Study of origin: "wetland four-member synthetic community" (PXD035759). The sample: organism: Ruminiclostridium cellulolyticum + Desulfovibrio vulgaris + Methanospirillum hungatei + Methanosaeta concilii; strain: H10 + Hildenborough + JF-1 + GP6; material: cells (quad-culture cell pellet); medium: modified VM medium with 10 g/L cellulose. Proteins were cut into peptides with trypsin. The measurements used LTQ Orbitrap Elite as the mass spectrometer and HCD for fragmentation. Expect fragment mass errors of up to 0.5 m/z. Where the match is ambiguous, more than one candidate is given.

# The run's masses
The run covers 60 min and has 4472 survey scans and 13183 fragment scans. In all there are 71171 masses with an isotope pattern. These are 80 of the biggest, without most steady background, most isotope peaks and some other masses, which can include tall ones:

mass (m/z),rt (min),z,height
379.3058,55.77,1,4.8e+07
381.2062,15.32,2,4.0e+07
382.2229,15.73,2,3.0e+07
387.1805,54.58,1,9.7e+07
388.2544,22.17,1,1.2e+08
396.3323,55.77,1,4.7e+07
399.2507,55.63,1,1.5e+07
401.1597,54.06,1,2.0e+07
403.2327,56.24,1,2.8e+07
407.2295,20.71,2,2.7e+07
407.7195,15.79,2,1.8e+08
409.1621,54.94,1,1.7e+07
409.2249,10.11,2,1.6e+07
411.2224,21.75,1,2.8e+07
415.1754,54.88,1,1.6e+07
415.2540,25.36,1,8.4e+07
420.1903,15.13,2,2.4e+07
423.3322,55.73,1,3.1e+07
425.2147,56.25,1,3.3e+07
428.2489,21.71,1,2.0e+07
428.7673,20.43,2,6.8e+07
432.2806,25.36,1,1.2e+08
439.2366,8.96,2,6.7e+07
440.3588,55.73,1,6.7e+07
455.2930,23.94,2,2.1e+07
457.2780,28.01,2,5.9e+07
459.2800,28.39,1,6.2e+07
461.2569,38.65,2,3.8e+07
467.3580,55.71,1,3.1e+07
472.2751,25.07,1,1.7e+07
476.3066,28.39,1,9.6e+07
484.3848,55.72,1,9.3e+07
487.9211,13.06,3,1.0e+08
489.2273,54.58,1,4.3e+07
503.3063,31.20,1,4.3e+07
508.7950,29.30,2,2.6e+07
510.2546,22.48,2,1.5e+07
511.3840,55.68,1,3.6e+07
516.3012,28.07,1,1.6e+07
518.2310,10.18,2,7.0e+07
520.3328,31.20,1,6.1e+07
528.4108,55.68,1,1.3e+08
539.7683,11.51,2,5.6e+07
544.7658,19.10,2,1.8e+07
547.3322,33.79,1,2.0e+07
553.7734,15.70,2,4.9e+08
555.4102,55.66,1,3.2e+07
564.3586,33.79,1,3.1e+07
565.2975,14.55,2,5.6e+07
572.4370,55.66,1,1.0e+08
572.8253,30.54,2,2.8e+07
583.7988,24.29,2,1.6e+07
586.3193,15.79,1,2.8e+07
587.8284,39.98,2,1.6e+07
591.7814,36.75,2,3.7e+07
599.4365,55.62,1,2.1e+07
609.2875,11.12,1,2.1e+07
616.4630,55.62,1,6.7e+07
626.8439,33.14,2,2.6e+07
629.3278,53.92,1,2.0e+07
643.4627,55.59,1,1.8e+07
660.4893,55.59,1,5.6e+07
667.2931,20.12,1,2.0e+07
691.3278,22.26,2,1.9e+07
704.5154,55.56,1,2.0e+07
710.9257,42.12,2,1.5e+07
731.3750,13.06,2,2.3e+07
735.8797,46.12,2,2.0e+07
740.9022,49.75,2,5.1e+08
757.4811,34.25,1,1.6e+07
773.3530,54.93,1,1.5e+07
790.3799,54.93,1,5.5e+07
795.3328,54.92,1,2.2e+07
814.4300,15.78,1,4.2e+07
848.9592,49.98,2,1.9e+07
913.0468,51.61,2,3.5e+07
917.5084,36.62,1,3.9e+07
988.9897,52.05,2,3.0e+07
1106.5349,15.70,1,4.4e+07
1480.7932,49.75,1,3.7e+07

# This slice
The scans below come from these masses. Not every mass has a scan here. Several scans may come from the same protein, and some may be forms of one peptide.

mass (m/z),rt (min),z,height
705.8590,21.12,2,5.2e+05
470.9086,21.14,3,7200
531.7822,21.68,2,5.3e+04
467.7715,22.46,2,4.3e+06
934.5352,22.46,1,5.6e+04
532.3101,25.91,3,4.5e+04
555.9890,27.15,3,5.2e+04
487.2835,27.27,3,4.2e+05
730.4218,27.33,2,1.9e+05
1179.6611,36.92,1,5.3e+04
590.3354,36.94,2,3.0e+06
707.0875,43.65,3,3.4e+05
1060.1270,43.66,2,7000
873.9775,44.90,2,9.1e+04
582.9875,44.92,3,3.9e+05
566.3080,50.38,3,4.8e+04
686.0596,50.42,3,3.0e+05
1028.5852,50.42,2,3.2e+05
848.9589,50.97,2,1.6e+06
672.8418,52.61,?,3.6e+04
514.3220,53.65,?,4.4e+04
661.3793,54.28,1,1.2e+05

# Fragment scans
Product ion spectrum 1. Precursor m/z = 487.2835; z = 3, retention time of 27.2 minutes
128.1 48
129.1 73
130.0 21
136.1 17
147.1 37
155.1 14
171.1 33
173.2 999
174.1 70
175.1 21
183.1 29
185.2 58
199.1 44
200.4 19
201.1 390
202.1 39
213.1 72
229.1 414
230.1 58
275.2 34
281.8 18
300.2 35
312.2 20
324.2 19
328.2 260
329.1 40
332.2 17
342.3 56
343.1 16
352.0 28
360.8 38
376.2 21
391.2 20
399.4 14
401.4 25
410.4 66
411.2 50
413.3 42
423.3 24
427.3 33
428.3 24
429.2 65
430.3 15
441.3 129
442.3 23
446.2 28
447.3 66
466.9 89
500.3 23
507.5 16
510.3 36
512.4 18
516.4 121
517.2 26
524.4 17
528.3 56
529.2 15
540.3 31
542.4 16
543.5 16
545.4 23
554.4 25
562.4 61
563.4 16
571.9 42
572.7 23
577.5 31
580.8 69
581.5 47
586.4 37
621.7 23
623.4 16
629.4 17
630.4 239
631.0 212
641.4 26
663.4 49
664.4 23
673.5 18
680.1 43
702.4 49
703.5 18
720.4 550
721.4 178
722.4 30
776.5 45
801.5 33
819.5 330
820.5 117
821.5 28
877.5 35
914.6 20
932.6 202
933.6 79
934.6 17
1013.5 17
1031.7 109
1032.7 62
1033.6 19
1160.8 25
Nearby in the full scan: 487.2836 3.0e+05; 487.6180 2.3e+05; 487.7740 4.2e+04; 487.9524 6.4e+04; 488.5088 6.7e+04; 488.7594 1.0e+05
Plausible peptides:
#1 TVVEVLVGTDATKK	near certain
Assigned peaks:
y1	147.1
a2	173.2
b2-H2O	183.1
b2	201.1
y2	275.2
b3	300.2
y7++	360.8
y3	376.2
y8++	410.4
b4	429.2
b4 iso1	430.3
y4	447.3
y9++	466.9
b5-H2O	510.3
y10++	516.4
b5	528.3
b5 iso1	529.2
y5	562.4
y5 iso1	563.4
y11++	580.8
y12++	630.4
b6	641.4
y6	663.4
y6 iso1	664.4
y13++	680.1
y7	720.4
y7 iso1	721.4
y8-H2O	801.5
y8	819.5
y8 iso1	820.5
y9-H2O	914.6
y9	932.6
y9 iso1	933.6
b10	1013.5
y10	1031.7
y10 iso1	1032.7
y11	1160.8

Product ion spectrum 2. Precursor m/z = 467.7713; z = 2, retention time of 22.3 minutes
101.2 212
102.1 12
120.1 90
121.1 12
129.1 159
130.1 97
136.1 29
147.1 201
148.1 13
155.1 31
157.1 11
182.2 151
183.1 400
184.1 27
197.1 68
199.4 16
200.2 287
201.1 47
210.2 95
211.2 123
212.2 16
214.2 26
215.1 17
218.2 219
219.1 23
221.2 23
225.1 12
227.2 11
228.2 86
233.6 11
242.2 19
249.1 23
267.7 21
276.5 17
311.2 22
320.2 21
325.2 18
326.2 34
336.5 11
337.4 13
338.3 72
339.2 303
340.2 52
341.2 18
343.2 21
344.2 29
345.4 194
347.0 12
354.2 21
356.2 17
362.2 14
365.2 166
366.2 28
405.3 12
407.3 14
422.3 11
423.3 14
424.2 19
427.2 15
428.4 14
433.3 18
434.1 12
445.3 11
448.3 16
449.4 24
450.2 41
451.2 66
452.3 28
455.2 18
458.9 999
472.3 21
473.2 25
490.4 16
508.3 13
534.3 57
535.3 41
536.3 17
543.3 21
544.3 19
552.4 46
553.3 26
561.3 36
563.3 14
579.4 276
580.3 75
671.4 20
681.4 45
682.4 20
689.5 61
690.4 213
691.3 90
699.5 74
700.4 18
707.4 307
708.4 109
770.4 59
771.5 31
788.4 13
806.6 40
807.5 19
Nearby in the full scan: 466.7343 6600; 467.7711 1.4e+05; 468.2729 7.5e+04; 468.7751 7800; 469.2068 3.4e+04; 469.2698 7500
Plausible peptides:
#1 QVQITFAK	near certain
Assigned peaks:
a1	101.2
imm(F)	120.1
y1-H2O	129.1
y1	147.1
a2 or y2-H2O	200.2
b2-H2O	210.2
b2-NH3	211.2
y2	218.2
b2	228.2
b3-H2O	338.3
b3-NH3	339.2
y6-H2O++	345.4
y6++	354.2
y3	365.2
y3 iso1	366.2
b4-H2O	451.2
precursor-H2O++	458.9
b5-H2O	552.4
y5-H2O	561.3
y5	579.4
y5 iso1	580.3
y6-NH3	690.4
y6-NH3 iso1	691.3
b6-H2O	699.5
y6	707.4
y6 iso1	708.4
b7-H2O	770.4
y7	806.6
y7 iso1	807.5

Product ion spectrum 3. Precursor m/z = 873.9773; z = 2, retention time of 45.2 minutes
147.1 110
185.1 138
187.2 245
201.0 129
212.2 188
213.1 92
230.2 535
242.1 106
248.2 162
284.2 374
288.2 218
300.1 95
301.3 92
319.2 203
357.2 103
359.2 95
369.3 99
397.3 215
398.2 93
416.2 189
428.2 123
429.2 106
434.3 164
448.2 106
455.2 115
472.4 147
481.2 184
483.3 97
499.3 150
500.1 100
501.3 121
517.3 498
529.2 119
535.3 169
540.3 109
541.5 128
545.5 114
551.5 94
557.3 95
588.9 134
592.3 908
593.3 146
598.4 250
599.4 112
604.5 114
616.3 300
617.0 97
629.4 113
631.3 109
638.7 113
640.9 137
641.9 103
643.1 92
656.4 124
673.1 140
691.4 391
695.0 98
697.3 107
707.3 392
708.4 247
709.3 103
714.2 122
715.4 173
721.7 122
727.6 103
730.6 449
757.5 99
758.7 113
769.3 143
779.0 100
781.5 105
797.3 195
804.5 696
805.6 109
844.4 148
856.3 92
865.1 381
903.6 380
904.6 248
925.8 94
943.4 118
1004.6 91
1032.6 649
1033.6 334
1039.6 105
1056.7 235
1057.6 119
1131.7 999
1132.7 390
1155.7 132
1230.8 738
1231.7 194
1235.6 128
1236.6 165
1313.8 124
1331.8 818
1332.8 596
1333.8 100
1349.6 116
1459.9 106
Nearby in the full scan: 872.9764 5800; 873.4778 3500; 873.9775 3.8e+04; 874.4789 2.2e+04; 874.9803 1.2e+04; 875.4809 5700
Plausible peptides:
#1 DATKTVVEVLVGTDATK	near certain
Assigned peaks:
y1	147.1
b2	187.2
y2	248.2
b3	288.2
y3	319.2
y4	434.3
b5-H2O	499.3
b5	517.3
y5	535.3
y6	592.3
y6 iso1	593.3
b6-H2O	598.4
b6	616.3
y7	691.4
b7	715.4
y14++	730.6
y8	804.5
y8 iso1	805.6
precursor-H2O++	865.1
y9	903.6
y9 iso1	904.6
y10	1032.6
y10 iso1	1033.6
b10-NH3	1039.6
b10	1056.7
b10 iso1	1057.6
y11	1131.7
y11 iso1	1132.7
b11	1155.7
y12	1230.8
y12 iso1	1231.7
b13	1313.8
y13	1331.8
y13 iso1	1332.8
y14	1459.9

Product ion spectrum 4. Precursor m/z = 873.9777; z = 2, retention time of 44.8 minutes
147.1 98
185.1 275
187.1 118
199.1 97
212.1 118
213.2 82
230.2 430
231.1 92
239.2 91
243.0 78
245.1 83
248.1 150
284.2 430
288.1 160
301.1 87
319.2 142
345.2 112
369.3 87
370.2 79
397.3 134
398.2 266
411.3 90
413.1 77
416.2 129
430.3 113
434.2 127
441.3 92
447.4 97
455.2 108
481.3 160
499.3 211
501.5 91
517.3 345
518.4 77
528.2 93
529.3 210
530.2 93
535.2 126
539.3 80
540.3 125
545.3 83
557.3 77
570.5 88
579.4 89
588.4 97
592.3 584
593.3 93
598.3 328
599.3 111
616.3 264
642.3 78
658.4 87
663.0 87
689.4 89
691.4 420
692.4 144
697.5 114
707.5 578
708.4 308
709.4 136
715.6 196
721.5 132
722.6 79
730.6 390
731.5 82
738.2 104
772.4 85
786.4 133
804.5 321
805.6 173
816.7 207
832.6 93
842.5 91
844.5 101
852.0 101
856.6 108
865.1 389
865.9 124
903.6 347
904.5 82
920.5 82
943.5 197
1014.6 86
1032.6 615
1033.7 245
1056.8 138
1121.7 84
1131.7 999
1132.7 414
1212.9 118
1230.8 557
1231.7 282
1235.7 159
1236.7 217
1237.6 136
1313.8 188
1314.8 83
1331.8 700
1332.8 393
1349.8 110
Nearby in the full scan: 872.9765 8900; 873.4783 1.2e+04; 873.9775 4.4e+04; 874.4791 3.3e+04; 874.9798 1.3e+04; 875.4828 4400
The same precursor as scan 3 and at about the same time. Shared peaks include that scan's y7, y8, y9, y10, y11, y12, y13 and y14++.
Plausible peptides:
#1 DATKTVVEVLVGTDATK	near certain
Assigned peaks:
y1	147.1
b2	187.1
y2-H2O	230.2
y2	248.1
b3	288.1
y3	319.2
b4-H2O	398.2
b4	416.2
y4	434.2
b5-H2O	499.3
b5	517.3
y5	535.2
y11-H2O++	557.3
a6	588.4
y6	592.3
y6 iso1	593.3
b6-H2O	598.3
b6	616.3
y7	691.4
y7 iso1	692.4
b7-H2O	697.5
b7	715.6
y14++	730.6
y8-H2O	786.4
y8	804.5
y8 iso1	805.6
y16++	816.7
b8	844.5
precursor-H2O++	865.1
y9	903.6
y9 iso1	904.5
b9	943.5
y10-H2O	1014.6
y10	1032.6
y10 iso1	1033.7
b10	1056.8
y11	1131.7
y11 iso1	1132.7
y12	1230.8
y12 iso1	1231.7
b13	1313.8
y13	1331.8
y13 iso1	1332.8

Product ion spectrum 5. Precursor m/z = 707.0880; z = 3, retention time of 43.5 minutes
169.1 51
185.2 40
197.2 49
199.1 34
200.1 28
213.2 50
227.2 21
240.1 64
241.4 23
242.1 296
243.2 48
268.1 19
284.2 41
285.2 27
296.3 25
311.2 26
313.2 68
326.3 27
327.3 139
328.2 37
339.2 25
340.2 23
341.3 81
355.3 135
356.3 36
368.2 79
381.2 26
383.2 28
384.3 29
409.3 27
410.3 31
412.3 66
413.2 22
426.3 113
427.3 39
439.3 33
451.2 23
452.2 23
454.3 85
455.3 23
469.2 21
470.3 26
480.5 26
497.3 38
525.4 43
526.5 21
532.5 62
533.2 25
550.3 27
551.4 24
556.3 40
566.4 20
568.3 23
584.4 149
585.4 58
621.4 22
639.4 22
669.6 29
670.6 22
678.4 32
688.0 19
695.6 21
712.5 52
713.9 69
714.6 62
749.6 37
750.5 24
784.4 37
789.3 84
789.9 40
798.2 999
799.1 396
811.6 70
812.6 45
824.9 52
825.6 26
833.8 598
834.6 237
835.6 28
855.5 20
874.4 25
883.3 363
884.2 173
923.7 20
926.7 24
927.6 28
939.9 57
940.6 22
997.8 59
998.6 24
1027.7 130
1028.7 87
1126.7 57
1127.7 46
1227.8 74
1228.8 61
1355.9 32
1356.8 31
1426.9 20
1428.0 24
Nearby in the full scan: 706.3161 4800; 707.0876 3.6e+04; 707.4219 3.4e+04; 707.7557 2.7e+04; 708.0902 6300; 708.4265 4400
Plausible peptides:
#1 AGLIVAPAAQTVTDVKPLNLK	near certain
Assigned peaks:
b3	242.1
a4	327.3
b4	355.3
a5	426.3
b5	454.3
b5 iso1	455.3
b6	525.4
y5-H2O	566.4
y5	584.4
y5 iso1	585.4
y12++	678.4
y6	712.5
y14++	749.6
y15-H2O++	789.3
y15++	798.2
y7	811.6
y7 iso1	812.6
y16++	833.8
y17++	883.3
y8	926.7
y9	1027.7
y9 iso1	1028.7
y10	1126.7
y10 iso1	1127.7
y11	1227.8
y11 iso1	1228.8
y12	1355.9
y12 iso1	1356.8
y13	1426.9

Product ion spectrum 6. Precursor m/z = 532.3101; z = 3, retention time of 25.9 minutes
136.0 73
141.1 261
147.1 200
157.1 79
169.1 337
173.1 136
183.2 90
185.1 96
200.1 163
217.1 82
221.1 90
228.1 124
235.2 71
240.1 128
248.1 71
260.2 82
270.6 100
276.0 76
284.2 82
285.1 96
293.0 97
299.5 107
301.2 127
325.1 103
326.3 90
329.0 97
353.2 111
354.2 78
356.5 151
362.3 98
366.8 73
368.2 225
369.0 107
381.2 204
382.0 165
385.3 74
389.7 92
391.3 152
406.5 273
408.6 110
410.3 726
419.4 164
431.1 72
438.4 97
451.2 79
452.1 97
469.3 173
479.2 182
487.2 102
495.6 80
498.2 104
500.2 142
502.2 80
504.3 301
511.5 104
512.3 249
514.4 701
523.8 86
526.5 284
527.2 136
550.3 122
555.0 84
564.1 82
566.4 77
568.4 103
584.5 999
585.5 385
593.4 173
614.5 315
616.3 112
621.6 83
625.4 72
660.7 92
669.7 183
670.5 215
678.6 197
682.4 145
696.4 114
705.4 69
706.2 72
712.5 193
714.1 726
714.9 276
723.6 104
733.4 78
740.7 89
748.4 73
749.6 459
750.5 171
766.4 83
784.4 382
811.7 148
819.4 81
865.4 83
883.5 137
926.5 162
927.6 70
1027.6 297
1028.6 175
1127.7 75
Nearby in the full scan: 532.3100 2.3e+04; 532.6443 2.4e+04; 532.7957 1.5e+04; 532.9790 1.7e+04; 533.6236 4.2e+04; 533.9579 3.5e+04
Against scan 5, this peptide measures about 524.33 Da lighter. Recurring here: that scan's y5, y6, y8, y9, y12++ and y14++.
Plausible peptides:
#1 PAAQTVTDVKPLNLK	near certain
Assigned peaks:
a2	141.1
y1	147.1
b2	169.1
b3	240.1
y2	260.2
b4	368.2
y7++	406.5
y11+++	410.3
b5-H2O	451.2
b5	469.3
y4	487.2
y9++	514.4
precursor-H2O+++	526.5
b6-H2O	550.3
b11++ or y10-H2O++	555.0
y10++	564.1
y5-H2O	566.4
y5	584.5
y5 iso1	585.5
y11++	614.5
y12++	678.6
y6	712.5
y13++	714.1
y14++	749.6
b8-H2O	766.4
b8	784.4
b9-H2O	865.4
b9	883.5
y8	926.5
y8 iso1	927.6
y9	1027.6
y9 iso1	1028.6

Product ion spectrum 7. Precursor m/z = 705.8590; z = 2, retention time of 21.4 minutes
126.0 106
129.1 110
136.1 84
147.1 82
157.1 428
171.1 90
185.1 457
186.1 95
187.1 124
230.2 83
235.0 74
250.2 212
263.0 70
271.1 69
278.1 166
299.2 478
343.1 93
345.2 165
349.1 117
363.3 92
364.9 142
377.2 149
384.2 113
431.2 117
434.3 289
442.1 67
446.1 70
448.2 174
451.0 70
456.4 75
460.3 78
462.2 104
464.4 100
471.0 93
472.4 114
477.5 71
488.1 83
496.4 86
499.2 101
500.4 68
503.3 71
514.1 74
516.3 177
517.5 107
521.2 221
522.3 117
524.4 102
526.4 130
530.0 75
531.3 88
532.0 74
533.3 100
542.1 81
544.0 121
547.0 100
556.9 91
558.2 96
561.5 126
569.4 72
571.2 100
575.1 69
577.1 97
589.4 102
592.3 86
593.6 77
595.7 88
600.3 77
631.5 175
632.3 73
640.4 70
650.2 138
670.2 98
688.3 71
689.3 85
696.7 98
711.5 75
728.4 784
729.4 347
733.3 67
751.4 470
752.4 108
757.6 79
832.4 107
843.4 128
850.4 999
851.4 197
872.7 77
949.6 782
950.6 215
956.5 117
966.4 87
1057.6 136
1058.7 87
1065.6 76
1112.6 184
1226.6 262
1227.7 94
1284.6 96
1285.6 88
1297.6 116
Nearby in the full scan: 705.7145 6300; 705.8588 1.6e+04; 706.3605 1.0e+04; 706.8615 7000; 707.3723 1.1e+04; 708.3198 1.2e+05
Plausible peptides:
#1 IANYVVTEGTTDK	near certain
Assigned peaks:
y1-H2O	129.1
imm(Y)	136.1
y1	147.1
a2	157.1
b2	185.1
a3	271.1
b3	299.2
y3-H2O	345.2
y3	363.3
a4	434.3
b4	462.2
y4	464.4
y5-H2O	503.3
y5	521.2
a5	533.3
y10++	556.9
y12-H2O++	640.4
y6	650.2
precursor-H2O++	696.7
y7-H2O	733.3
y7	751.4
y7 iso1	752.4
y8-H2O	832.4
y8	850.4
y8 iso1	851.4
y9	949.6
y9 iso1	950.6
y10	1112.6
y11	1226.6
y11 iso1	1227.7
y12	1297.6

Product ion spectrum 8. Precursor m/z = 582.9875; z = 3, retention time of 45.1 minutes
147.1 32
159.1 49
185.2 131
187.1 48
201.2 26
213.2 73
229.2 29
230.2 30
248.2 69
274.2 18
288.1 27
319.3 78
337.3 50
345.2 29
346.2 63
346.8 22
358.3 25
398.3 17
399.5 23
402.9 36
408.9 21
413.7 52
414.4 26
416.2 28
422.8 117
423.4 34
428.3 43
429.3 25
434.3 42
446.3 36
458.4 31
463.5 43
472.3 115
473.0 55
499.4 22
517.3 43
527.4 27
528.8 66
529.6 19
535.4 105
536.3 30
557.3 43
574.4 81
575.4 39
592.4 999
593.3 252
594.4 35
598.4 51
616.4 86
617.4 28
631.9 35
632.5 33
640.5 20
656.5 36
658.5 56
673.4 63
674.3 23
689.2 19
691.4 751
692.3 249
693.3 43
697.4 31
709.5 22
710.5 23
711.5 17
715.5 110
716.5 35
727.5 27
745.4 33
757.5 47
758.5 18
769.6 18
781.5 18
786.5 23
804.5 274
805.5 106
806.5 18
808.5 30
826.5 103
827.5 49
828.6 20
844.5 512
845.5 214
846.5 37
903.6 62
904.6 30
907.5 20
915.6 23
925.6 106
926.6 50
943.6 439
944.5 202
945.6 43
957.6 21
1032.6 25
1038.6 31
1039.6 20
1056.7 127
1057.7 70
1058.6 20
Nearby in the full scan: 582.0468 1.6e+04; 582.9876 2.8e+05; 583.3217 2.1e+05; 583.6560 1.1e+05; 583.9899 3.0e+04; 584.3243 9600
Same neutral mass as scan 4, at another charge and at about the same time. Recurring here: scan 4's y3, y4, y5, y6, y7, y8, y9 and y10.
Plausible peptides:
#1 DATKTVVEVLVGTDATK	near certain
Assigned peaks:
y1	147.1
a2	159.1
b2	187.1
y2-H2O	230.2
y2	248.2
b3	288.1
y3	319.3
y8++	402.9
b8++	422.8
y4	434.3
b9++	472.3
y5	535.4
y5 iso1	536.3
y6-H2O	574.4
y6	592.4
y6 iso1	593.3
b6	616.4
b6 iso1	617.4
y7-H2O	673.4
y7-H2O iso1	674.3
y7	691.4
y7 iso1	692.3
b7-H2O	697.4
b7	715.5
b7 iso1	716.5
y8	804.5
y8 iso1	805.5
b8-H2O	826.5
b8	844.5
b8 iso1	845.5
y9	903.6
y9 iso1	904.6
b9-H2O	925.6
b9	943.6
b9 iso1	944.5
y10	1032.6
b10	1056.7
b10 iso1	1057.7

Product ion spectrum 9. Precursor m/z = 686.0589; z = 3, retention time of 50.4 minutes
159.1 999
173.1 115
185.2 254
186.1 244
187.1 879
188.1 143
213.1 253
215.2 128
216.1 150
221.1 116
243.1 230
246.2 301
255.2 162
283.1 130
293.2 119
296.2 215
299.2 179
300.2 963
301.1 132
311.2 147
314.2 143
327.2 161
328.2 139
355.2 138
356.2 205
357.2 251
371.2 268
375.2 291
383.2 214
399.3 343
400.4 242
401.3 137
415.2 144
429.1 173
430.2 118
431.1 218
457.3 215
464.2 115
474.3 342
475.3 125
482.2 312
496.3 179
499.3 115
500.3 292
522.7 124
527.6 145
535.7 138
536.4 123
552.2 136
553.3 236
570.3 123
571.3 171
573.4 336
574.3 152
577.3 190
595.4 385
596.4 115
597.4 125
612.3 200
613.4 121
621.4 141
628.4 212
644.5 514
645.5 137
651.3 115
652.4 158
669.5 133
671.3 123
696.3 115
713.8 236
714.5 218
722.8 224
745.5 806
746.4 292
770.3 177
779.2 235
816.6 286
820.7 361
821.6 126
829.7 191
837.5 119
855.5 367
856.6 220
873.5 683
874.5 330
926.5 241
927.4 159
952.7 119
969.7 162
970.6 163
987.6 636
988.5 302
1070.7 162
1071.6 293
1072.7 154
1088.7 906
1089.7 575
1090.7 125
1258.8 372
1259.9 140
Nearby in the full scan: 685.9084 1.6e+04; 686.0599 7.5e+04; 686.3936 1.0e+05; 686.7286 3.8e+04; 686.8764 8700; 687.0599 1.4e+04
Plausible peptides:
#1 SVIVTLGQGITNGATAVVEVK	near certain
Assigned peaks:
a2	159.1
b2	187.1
y2	246.2
b3	300.2
y3-H2O	357.2
y3	375.2
b4	399.3
y4-NH3	457.3
y4	474.3
y4 iso1	475.3
b5	500.3
y5	573.4
y5 iso1	574.3
b6-H2O	595.4
b6-H2O iso1	596.4
y6	644.5
y6 iso1	645.5
y7	745.5
y7 iso1	746.4
y16++	779.2
y8	816.6
y17++	829.7
b9-H2O	837.5
b9	855.5
b9 iso1	856.6
y9	873.5
y9 iso1	874.5
y10	987.6
y10 iso1	988.5
y11	1088.7
y11 iso1	1089.7
y13	1258.8
y13 iso1	1259.9

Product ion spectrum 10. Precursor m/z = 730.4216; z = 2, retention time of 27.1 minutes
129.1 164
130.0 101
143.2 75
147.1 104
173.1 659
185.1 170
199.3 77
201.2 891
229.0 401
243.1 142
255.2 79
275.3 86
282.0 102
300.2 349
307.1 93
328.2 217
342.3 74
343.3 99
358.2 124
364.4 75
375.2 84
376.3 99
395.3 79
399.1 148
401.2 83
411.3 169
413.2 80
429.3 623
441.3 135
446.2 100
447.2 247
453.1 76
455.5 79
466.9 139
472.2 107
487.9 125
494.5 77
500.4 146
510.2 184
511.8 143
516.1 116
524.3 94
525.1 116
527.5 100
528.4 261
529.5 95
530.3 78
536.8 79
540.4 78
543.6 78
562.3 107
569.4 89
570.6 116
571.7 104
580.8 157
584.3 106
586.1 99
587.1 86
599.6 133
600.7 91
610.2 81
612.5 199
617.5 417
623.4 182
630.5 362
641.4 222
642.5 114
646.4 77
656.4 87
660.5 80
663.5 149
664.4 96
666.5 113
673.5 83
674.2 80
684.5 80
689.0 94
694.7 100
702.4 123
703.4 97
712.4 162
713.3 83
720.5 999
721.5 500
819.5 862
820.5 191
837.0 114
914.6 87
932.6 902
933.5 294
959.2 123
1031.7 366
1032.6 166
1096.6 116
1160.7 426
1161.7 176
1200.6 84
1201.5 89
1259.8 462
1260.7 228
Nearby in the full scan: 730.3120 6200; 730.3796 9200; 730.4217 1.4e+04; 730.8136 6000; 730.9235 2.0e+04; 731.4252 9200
The same neutral mass as scan 1, at another charge and at about the same time. The peaks in common include scan 1's y6, y7, y8, y9, y9++, y10, y11 and y12++.
Plausible peptides:
#1 TVVEVLVGTDATKK	near certain
Assigned peaks:
y1	147.1
a2	173.1
b2	201.2
y2	275.3
b3	300.2
y3	376.3
a4 or y8-H2O++	401.2
b4-H2O	411.3
b4	429.3
y4	447.2
y9++	466.9
a5	500.4
b5-H2O	510.2
b5	528.4
b5 iso1	529.5
y5	562.3
b6-H2O	623.4
y12++	630.5
b6	641.4
b6 iso1	642.5
y6-NH3	646.4
y6	663.5
y7-H2O	702.4
y7	720.5
y8	819.5
y8 iso1	820.5
y9-H2O	914.6
y9	932.6
y9 iso1	933.5
y10	1031.7
y10 iso1	1032.6
y11	1160.7
y11 iso1	1161.7
y12	1259.8
y12 iso1	1260.7

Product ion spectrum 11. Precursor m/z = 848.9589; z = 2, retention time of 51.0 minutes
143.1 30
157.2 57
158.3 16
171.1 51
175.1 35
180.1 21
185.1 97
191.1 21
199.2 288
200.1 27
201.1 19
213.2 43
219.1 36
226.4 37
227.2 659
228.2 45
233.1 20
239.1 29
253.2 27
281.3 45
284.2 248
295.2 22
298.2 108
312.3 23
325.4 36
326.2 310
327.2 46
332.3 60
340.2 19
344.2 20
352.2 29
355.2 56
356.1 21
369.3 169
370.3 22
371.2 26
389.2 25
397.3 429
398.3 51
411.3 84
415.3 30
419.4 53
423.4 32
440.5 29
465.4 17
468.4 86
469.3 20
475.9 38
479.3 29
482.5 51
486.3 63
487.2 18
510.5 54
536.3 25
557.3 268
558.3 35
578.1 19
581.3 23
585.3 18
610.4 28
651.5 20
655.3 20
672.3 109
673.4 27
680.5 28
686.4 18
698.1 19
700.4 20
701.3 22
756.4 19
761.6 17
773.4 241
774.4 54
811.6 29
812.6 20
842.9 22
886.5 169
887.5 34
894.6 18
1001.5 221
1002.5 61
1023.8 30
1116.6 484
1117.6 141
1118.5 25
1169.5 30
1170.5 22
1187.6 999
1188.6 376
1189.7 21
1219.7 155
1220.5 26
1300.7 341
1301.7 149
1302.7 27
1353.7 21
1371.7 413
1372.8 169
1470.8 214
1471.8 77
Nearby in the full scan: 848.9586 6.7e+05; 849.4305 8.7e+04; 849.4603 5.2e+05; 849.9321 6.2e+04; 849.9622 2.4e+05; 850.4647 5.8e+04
Plausible peptides:
#1 ILVAIADDITDAD(-18.01)LTR	likely
#2 ILVAIADDITDADLT(-18.01)R	long shot
Assigned peaks under the best match:
y1-H2O	157.2
y1	175.1
a2	199.2
b2	227.2
a3	298.2
b3	326.2
a4	369.3
y3-H2O	371.2
y3	389.2
b4	397.3
b4 iso1	398.3
y4-H2O	468.4
a5	482.5
y4	486.3
y4 iso1	487.2
b5	510.5
y5	557.3
y5 iso1	558.3
y6-NH3	655.3
y6	672.3
y6 iso1	673.4
y7-NH3	756.4
y7	773.4
y7 iso1	774.4
b8	811.6
y8	886.5
y8 iso1	887.5
y9	1001.5
y9 iso1	1002.5
y10	1116.6
y10 iso1	1117.6
y11-H2O	1169.5
y11	1187.6
y11 iso1	1188.6
y12	1300.7
y12 iso1	1301.7
y13-H2O	1353.7
y13	1371.7
y13 iso1	1372.8
y14	1470.8
y14 iso1	1471.8

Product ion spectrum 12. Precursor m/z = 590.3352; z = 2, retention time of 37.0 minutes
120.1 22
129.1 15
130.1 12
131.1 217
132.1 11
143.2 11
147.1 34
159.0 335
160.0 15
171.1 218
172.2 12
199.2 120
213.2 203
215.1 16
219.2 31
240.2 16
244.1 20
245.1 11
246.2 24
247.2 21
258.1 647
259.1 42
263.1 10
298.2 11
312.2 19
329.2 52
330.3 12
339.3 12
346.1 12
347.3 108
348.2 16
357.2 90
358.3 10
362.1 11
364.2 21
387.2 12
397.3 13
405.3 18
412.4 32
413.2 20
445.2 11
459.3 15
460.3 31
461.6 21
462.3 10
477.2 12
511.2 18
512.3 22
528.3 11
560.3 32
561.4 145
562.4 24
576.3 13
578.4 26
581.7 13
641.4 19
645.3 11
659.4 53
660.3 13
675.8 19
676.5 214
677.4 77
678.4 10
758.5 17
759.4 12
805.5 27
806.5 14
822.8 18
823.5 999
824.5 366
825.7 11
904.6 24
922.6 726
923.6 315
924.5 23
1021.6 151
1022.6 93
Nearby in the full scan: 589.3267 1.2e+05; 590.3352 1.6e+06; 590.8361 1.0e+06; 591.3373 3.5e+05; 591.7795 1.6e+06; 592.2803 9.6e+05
Plausible peptides:
#1 SAVVFDTLTVK	near certain
Assigned peaks:
imm(F)	120.1
a2	131.1
y1	147.1
b2	159.0
y2	246.2
b3	258.1
y3	347.3
b4	357.2
b4 iso1	358.3
y7++	412.4
y4	460.3
y5	561.4
y5 iso1	562.4
y6-NH3	659.4
y6-NH3 iso1	660.3
y6	676.5
y6 iso1	677.4
y7	823.5
y7 iso1	824.5
y8-H2O	904.6
y8	922.6
y8 iso1	923.6
y9	1021.6
y9 iso1	1022.6

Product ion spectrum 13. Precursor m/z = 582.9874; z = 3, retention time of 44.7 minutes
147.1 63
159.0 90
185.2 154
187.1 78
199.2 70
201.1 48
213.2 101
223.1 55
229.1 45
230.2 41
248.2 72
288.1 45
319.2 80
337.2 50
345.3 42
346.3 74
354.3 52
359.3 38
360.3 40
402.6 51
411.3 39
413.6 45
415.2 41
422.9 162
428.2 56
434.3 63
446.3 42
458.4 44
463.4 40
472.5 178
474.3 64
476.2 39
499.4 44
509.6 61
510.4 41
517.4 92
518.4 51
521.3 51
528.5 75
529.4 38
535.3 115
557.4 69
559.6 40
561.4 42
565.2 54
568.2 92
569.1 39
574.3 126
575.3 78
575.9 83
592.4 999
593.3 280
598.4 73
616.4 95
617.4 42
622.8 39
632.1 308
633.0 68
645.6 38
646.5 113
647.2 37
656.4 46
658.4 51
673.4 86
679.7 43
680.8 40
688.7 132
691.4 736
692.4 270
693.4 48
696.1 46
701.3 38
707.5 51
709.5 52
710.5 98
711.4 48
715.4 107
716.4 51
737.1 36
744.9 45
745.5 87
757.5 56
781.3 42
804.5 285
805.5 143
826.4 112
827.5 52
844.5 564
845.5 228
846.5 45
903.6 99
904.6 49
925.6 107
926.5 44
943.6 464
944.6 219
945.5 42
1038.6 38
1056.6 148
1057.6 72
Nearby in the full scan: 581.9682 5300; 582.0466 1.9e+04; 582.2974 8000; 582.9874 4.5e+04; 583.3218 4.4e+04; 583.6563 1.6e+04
Same precursor as scan 8 and at about the same time. The peaks in common include that scan's y2, y3, y4, y5, y6, y7, y8 and y9.
Plausible peptides:
#1 DATKTVVEVLVGTDATK	near certain
Assigned peaks:
y1	147.1
a2	159.0
b2	187.1
y2	248.2
b3	288.1
y3	319.2
b8++	422.9
y4	434.3
b9++	472.5
y5	535.3
y6-H2O	574.3
y6	592.4
y6 iso1	593.3
b6	616.4
b6 iso1	617.4
y7-H2O	673.4
y7	691.4
y7 iso1	692.4
b7	715.4
b7 iso1	716.4
y8	804.5
y8 iso1	805.5
b8-H2O	826.4
b8	844.5
b8 iso1	845.5
y9	903.6
y9 iso1	904.6
b9-H2O	925.6
b9	943.6
b9 iso1	944.6
b10	1056.6
b10 iso1	1057.6

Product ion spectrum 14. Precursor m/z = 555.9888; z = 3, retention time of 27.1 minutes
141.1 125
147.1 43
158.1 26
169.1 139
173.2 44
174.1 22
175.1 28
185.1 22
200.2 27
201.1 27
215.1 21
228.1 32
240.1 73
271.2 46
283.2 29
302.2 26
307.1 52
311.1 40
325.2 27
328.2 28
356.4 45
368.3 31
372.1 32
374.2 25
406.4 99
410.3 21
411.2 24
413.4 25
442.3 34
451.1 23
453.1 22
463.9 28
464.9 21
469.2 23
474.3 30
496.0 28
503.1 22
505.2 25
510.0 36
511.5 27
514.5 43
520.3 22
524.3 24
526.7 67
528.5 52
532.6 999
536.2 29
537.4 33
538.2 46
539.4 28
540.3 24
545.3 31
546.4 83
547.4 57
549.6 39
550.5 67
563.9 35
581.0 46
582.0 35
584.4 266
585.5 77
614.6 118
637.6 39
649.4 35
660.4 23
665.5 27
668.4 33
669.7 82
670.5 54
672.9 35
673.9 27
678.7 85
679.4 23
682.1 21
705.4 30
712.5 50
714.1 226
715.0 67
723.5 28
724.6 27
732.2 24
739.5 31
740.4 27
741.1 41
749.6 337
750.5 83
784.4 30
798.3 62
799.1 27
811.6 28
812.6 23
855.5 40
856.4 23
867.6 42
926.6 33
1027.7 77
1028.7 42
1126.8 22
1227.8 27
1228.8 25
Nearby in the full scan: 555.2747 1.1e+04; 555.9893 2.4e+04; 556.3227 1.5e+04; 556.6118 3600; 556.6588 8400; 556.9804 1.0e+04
Against scan 6, this peptide measures about 71.04 Da heavier. Recurring here: that scan's y7++, y8, y9, y10++, y11++, y12++, y13++ and y14++. Shifted by that mass: that scan's b2 to 240.1 (b3 here), b3 to 311.1 (b4 here), b8 to 855.5 (b9 here).
Plausible peptides:
#1 APAAQTVTDVKPLNLK	near certain
Assigned peaks:
a2	141.1
y1	147.1
b2	169.1
b3	240.1
b4	311.1
y3	374.2
y7++	406.4
y15+++	532.6
y10++	563.9
y5	584.4
y5 iso1	585.5
y11++	614.6
y12-H2O++ or y12-NH3++	669.7
y12++	678.7
y6	712.5
y13++	714.1
y14++	749.6
y7	811.6
b9	855.5
b9 iso1	856.4
y8	926.6
y9	1027.7
y9 iso1	1028.7
y10	1126.8
y11	1227.8
y11 iso1	1228.8

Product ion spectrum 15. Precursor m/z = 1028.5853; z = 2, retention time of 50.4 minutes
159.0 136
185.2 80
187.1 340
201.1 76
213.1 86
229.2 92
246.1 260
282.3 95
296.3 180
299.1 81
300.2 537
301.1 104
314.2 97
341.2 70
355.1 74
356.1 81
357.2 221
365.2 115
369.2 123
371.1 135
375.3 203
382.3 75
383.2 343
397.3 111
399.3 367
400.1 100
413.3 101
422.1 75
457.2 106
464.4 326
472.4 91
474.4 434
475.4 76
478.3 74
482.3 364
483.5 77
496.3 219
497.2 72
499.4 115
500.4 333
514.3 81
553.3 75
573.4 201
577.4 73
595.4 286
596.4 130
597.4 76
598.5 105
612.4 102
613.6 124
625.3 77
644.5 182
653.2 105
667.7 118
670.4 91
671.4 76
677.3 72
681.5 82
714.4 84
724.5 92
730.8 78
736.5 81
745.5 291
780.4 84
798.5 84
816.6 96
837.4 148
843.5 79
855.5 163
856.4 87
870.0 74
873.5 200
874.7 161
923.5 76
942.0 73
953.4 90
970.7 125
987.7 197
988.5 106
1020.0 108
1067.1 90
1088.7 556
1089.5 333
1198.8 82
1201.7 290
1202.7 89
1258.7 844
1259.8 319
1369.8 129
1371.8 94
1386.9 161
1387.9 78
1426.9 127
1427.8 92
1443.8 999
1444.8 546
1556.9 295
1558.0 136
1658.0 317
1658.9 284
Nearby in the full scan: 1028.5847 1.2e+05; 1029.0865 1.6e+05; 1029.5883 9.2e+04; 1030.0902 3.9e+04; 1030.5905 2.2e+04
The same neutral mass as scan 9, in a different charge state and at about the same time. Recurring here: that scan's y5, y6, y7, y8, y9, y10, y11 and y13.
Plausible peptides:
#1 SVIVTLGQGITNGATAVVEVK	near certain
Assigned peaks:
b2	187.1
y2-NH3	229.2
y2	246.1
b3-H2O	282.3
b3	300.2
y3-H2O	357.2
y3	375.3
b4-NH3	382.3
b4	399.3
b4 iso1	400.1
a5	472.4
y4	474.4
y4 iso1	475.4
b5-H2O	482.3
b5-H2O iso1	483.5
b5	500.4
y5	573.4
b6-H2O	595.4
b6-H2O iso1	596.4
y6	644.5
b7	670.4
y7	745.5
b8-H2O	780.4
b8	798.5
y8	816.6
b9-H2O	837.4
b9	855.5
b9 iso1	856.4
y18-H2O++	870.0
y9	873.5
y10	987.7
y10 iso1	988.5
y11	1088.7
y11 iso1	1089.5
y12	1201.7
y12 iso1	1202.7
y13	1258.7
y13 iso1	1259.8
y14	1386.9
y14 iso1	1387.9
y15	1443.8
y15 iso1	1444.8
y16	1556.9
y16 iso1	1558.0
y17	1658.0
y17 iso1	1658.9

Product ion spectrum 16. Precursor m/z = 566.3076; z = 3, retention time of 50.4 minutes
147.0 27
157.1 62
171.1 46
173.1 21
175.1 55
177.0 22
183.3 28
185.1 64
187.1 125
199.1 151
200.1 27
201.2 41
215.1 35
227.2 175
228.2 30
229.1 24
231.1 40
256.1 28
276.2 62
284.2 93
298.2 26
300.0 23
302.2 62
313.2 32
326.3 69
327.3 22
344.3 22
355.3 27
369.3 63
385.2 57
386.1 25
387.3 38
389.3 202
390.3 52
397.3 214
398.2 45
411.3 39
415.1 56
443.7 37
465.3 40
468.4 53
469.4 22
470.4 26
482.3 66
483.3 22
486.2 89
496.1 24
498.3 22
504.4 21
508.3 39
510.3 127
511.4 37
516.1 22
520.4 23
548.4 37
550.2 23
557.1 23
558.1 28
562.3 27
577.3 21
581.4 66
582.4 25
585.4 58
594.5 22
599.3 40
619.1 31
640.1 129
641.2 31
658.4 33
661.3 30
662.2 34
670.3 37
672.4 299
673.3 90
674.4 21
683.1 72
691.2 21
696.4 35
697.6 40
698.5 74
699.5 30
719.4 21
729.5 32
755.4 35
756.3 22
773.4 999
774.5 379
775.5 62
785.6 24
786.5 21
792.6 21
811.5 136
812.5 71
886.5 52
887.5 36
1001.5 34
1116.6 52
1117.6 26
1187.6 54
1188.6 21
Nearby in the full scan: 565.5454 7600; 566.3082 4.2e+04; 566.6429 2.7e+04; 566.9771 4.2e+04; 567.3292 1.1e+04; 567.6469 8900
Plausible peptides:
#1 ILVAIADDITDAD(-18.01)LTR	likely
#2 ILVAIADDITD(-18.01)ADLTR	long shot
Assigned peaks under the best match:
y1-H2O	157.1
y1	175.1
a2	199.1
b2	227.2
y2	276.2
a3	298.2
b3	326.3
y3	389.3
y3 iso1	390.3
b4	397.3
b4 iso1	398.2
y4	486.2
b5	510.3
b5 iso1	511.4
b6	581.4
b6 iso1	582.4
y6	672.4
y6 iso1	673.3
b7	696.4
y7-H2O	755.4
y7-H2O iso1	756.3
y7	773.4
y7 iso1	774.5
b8	811.5
b8 iso1	812.5
y8	886.5
y8 iso1	887.5
y9	1001.5
y10	1116.6
y10 iso1	1117.6
y11	1187.6
y11 iso1	1188.6

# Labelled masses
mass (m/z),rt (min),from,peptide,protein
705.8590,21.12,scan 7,IANYVVTEGTTDK,SLH domain-containing protein (B8I1Q1)
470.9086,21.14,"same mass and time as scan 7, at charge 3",IANYVVTEGTTDK,SLH domain-containing protein (B8I1Q1)
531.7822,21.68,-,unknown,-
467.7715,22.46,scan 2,QVQITFAK,SLH domain-containing protein (B8I1Q1)
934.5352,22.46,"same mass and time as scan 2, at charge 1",QVQITFAK,SLH domain-containing protein (B8I1Q1)
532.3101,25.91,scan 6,PAAQTVTDVKPLNLK,SLH domain-containing protein (B8I1Q1)
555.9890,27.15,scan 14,APAAQTVTDVKPLNLK,SLH domain-containing protein (B8I1Q1)
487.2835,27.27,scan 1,TVVEVLVGTDATKK,SLH domain-containing protein (B8I1Q1)
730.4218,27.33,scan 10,TVVEVLVGTDATKK,SLH domain-containing protein (B8I1Q1)
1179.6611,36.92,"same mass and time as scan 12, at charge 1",SAVVFDTLTVK,SLH domain-containing protein (B8I1Q1)
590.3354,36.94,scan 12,SAVVFDTLTVK,SLH domain-containing protein (B8I1Q1)
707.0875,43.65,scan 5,AGLIVAPAAQTVTDVKPLNLK,SLH domain-containing protein (B8I1Q1)
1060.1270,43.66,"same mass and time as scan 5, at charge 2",AGLIVAPAAQTVTDVKPLNLK,SLH domain-containing protein (B8I1Q1)
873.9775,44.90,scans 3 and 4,DATKTVVEVLVGTDATK,SLH domain-containing protein (B8I1Q1)
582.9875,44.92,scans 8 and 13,DATKTVVEVLVGTDATK,SLH domain-containing protein (B8I1Q1)
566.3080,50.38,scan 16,ILVAIADDITDAD(-18.01)LTR (site uncertain),SLH domain-containing protein (B8I1Q1)
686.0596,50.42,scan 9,SVIVTLGQGITNGATAVVEVK,SLH domain-containing protein (B8I1Q1)
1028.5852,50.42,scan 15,SVIVTLGQGITNGATAVVEVK,SLH domain-containing protein (B8I1Q1)
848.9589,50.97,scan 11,ILVAIADDITDAD(-18.01)LTR (site uncertain),SLH domain-containing protein (B8I1Q1)
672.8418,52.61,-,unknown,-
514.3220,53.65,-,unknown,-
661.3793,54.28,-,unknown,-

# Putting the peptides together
- Scans 1, 2, 3, 4, 5, 6, 7, 8, 9, 10, 11, 12, 13, 14, 15 and 16: 10 peptides of SLH domain-containing protein (Ccel_3398, B8I1Q1). These scans cover residues 164-179, 183-193, 196-213, 219-247, 257-269 and 283-303 of its 974 residues.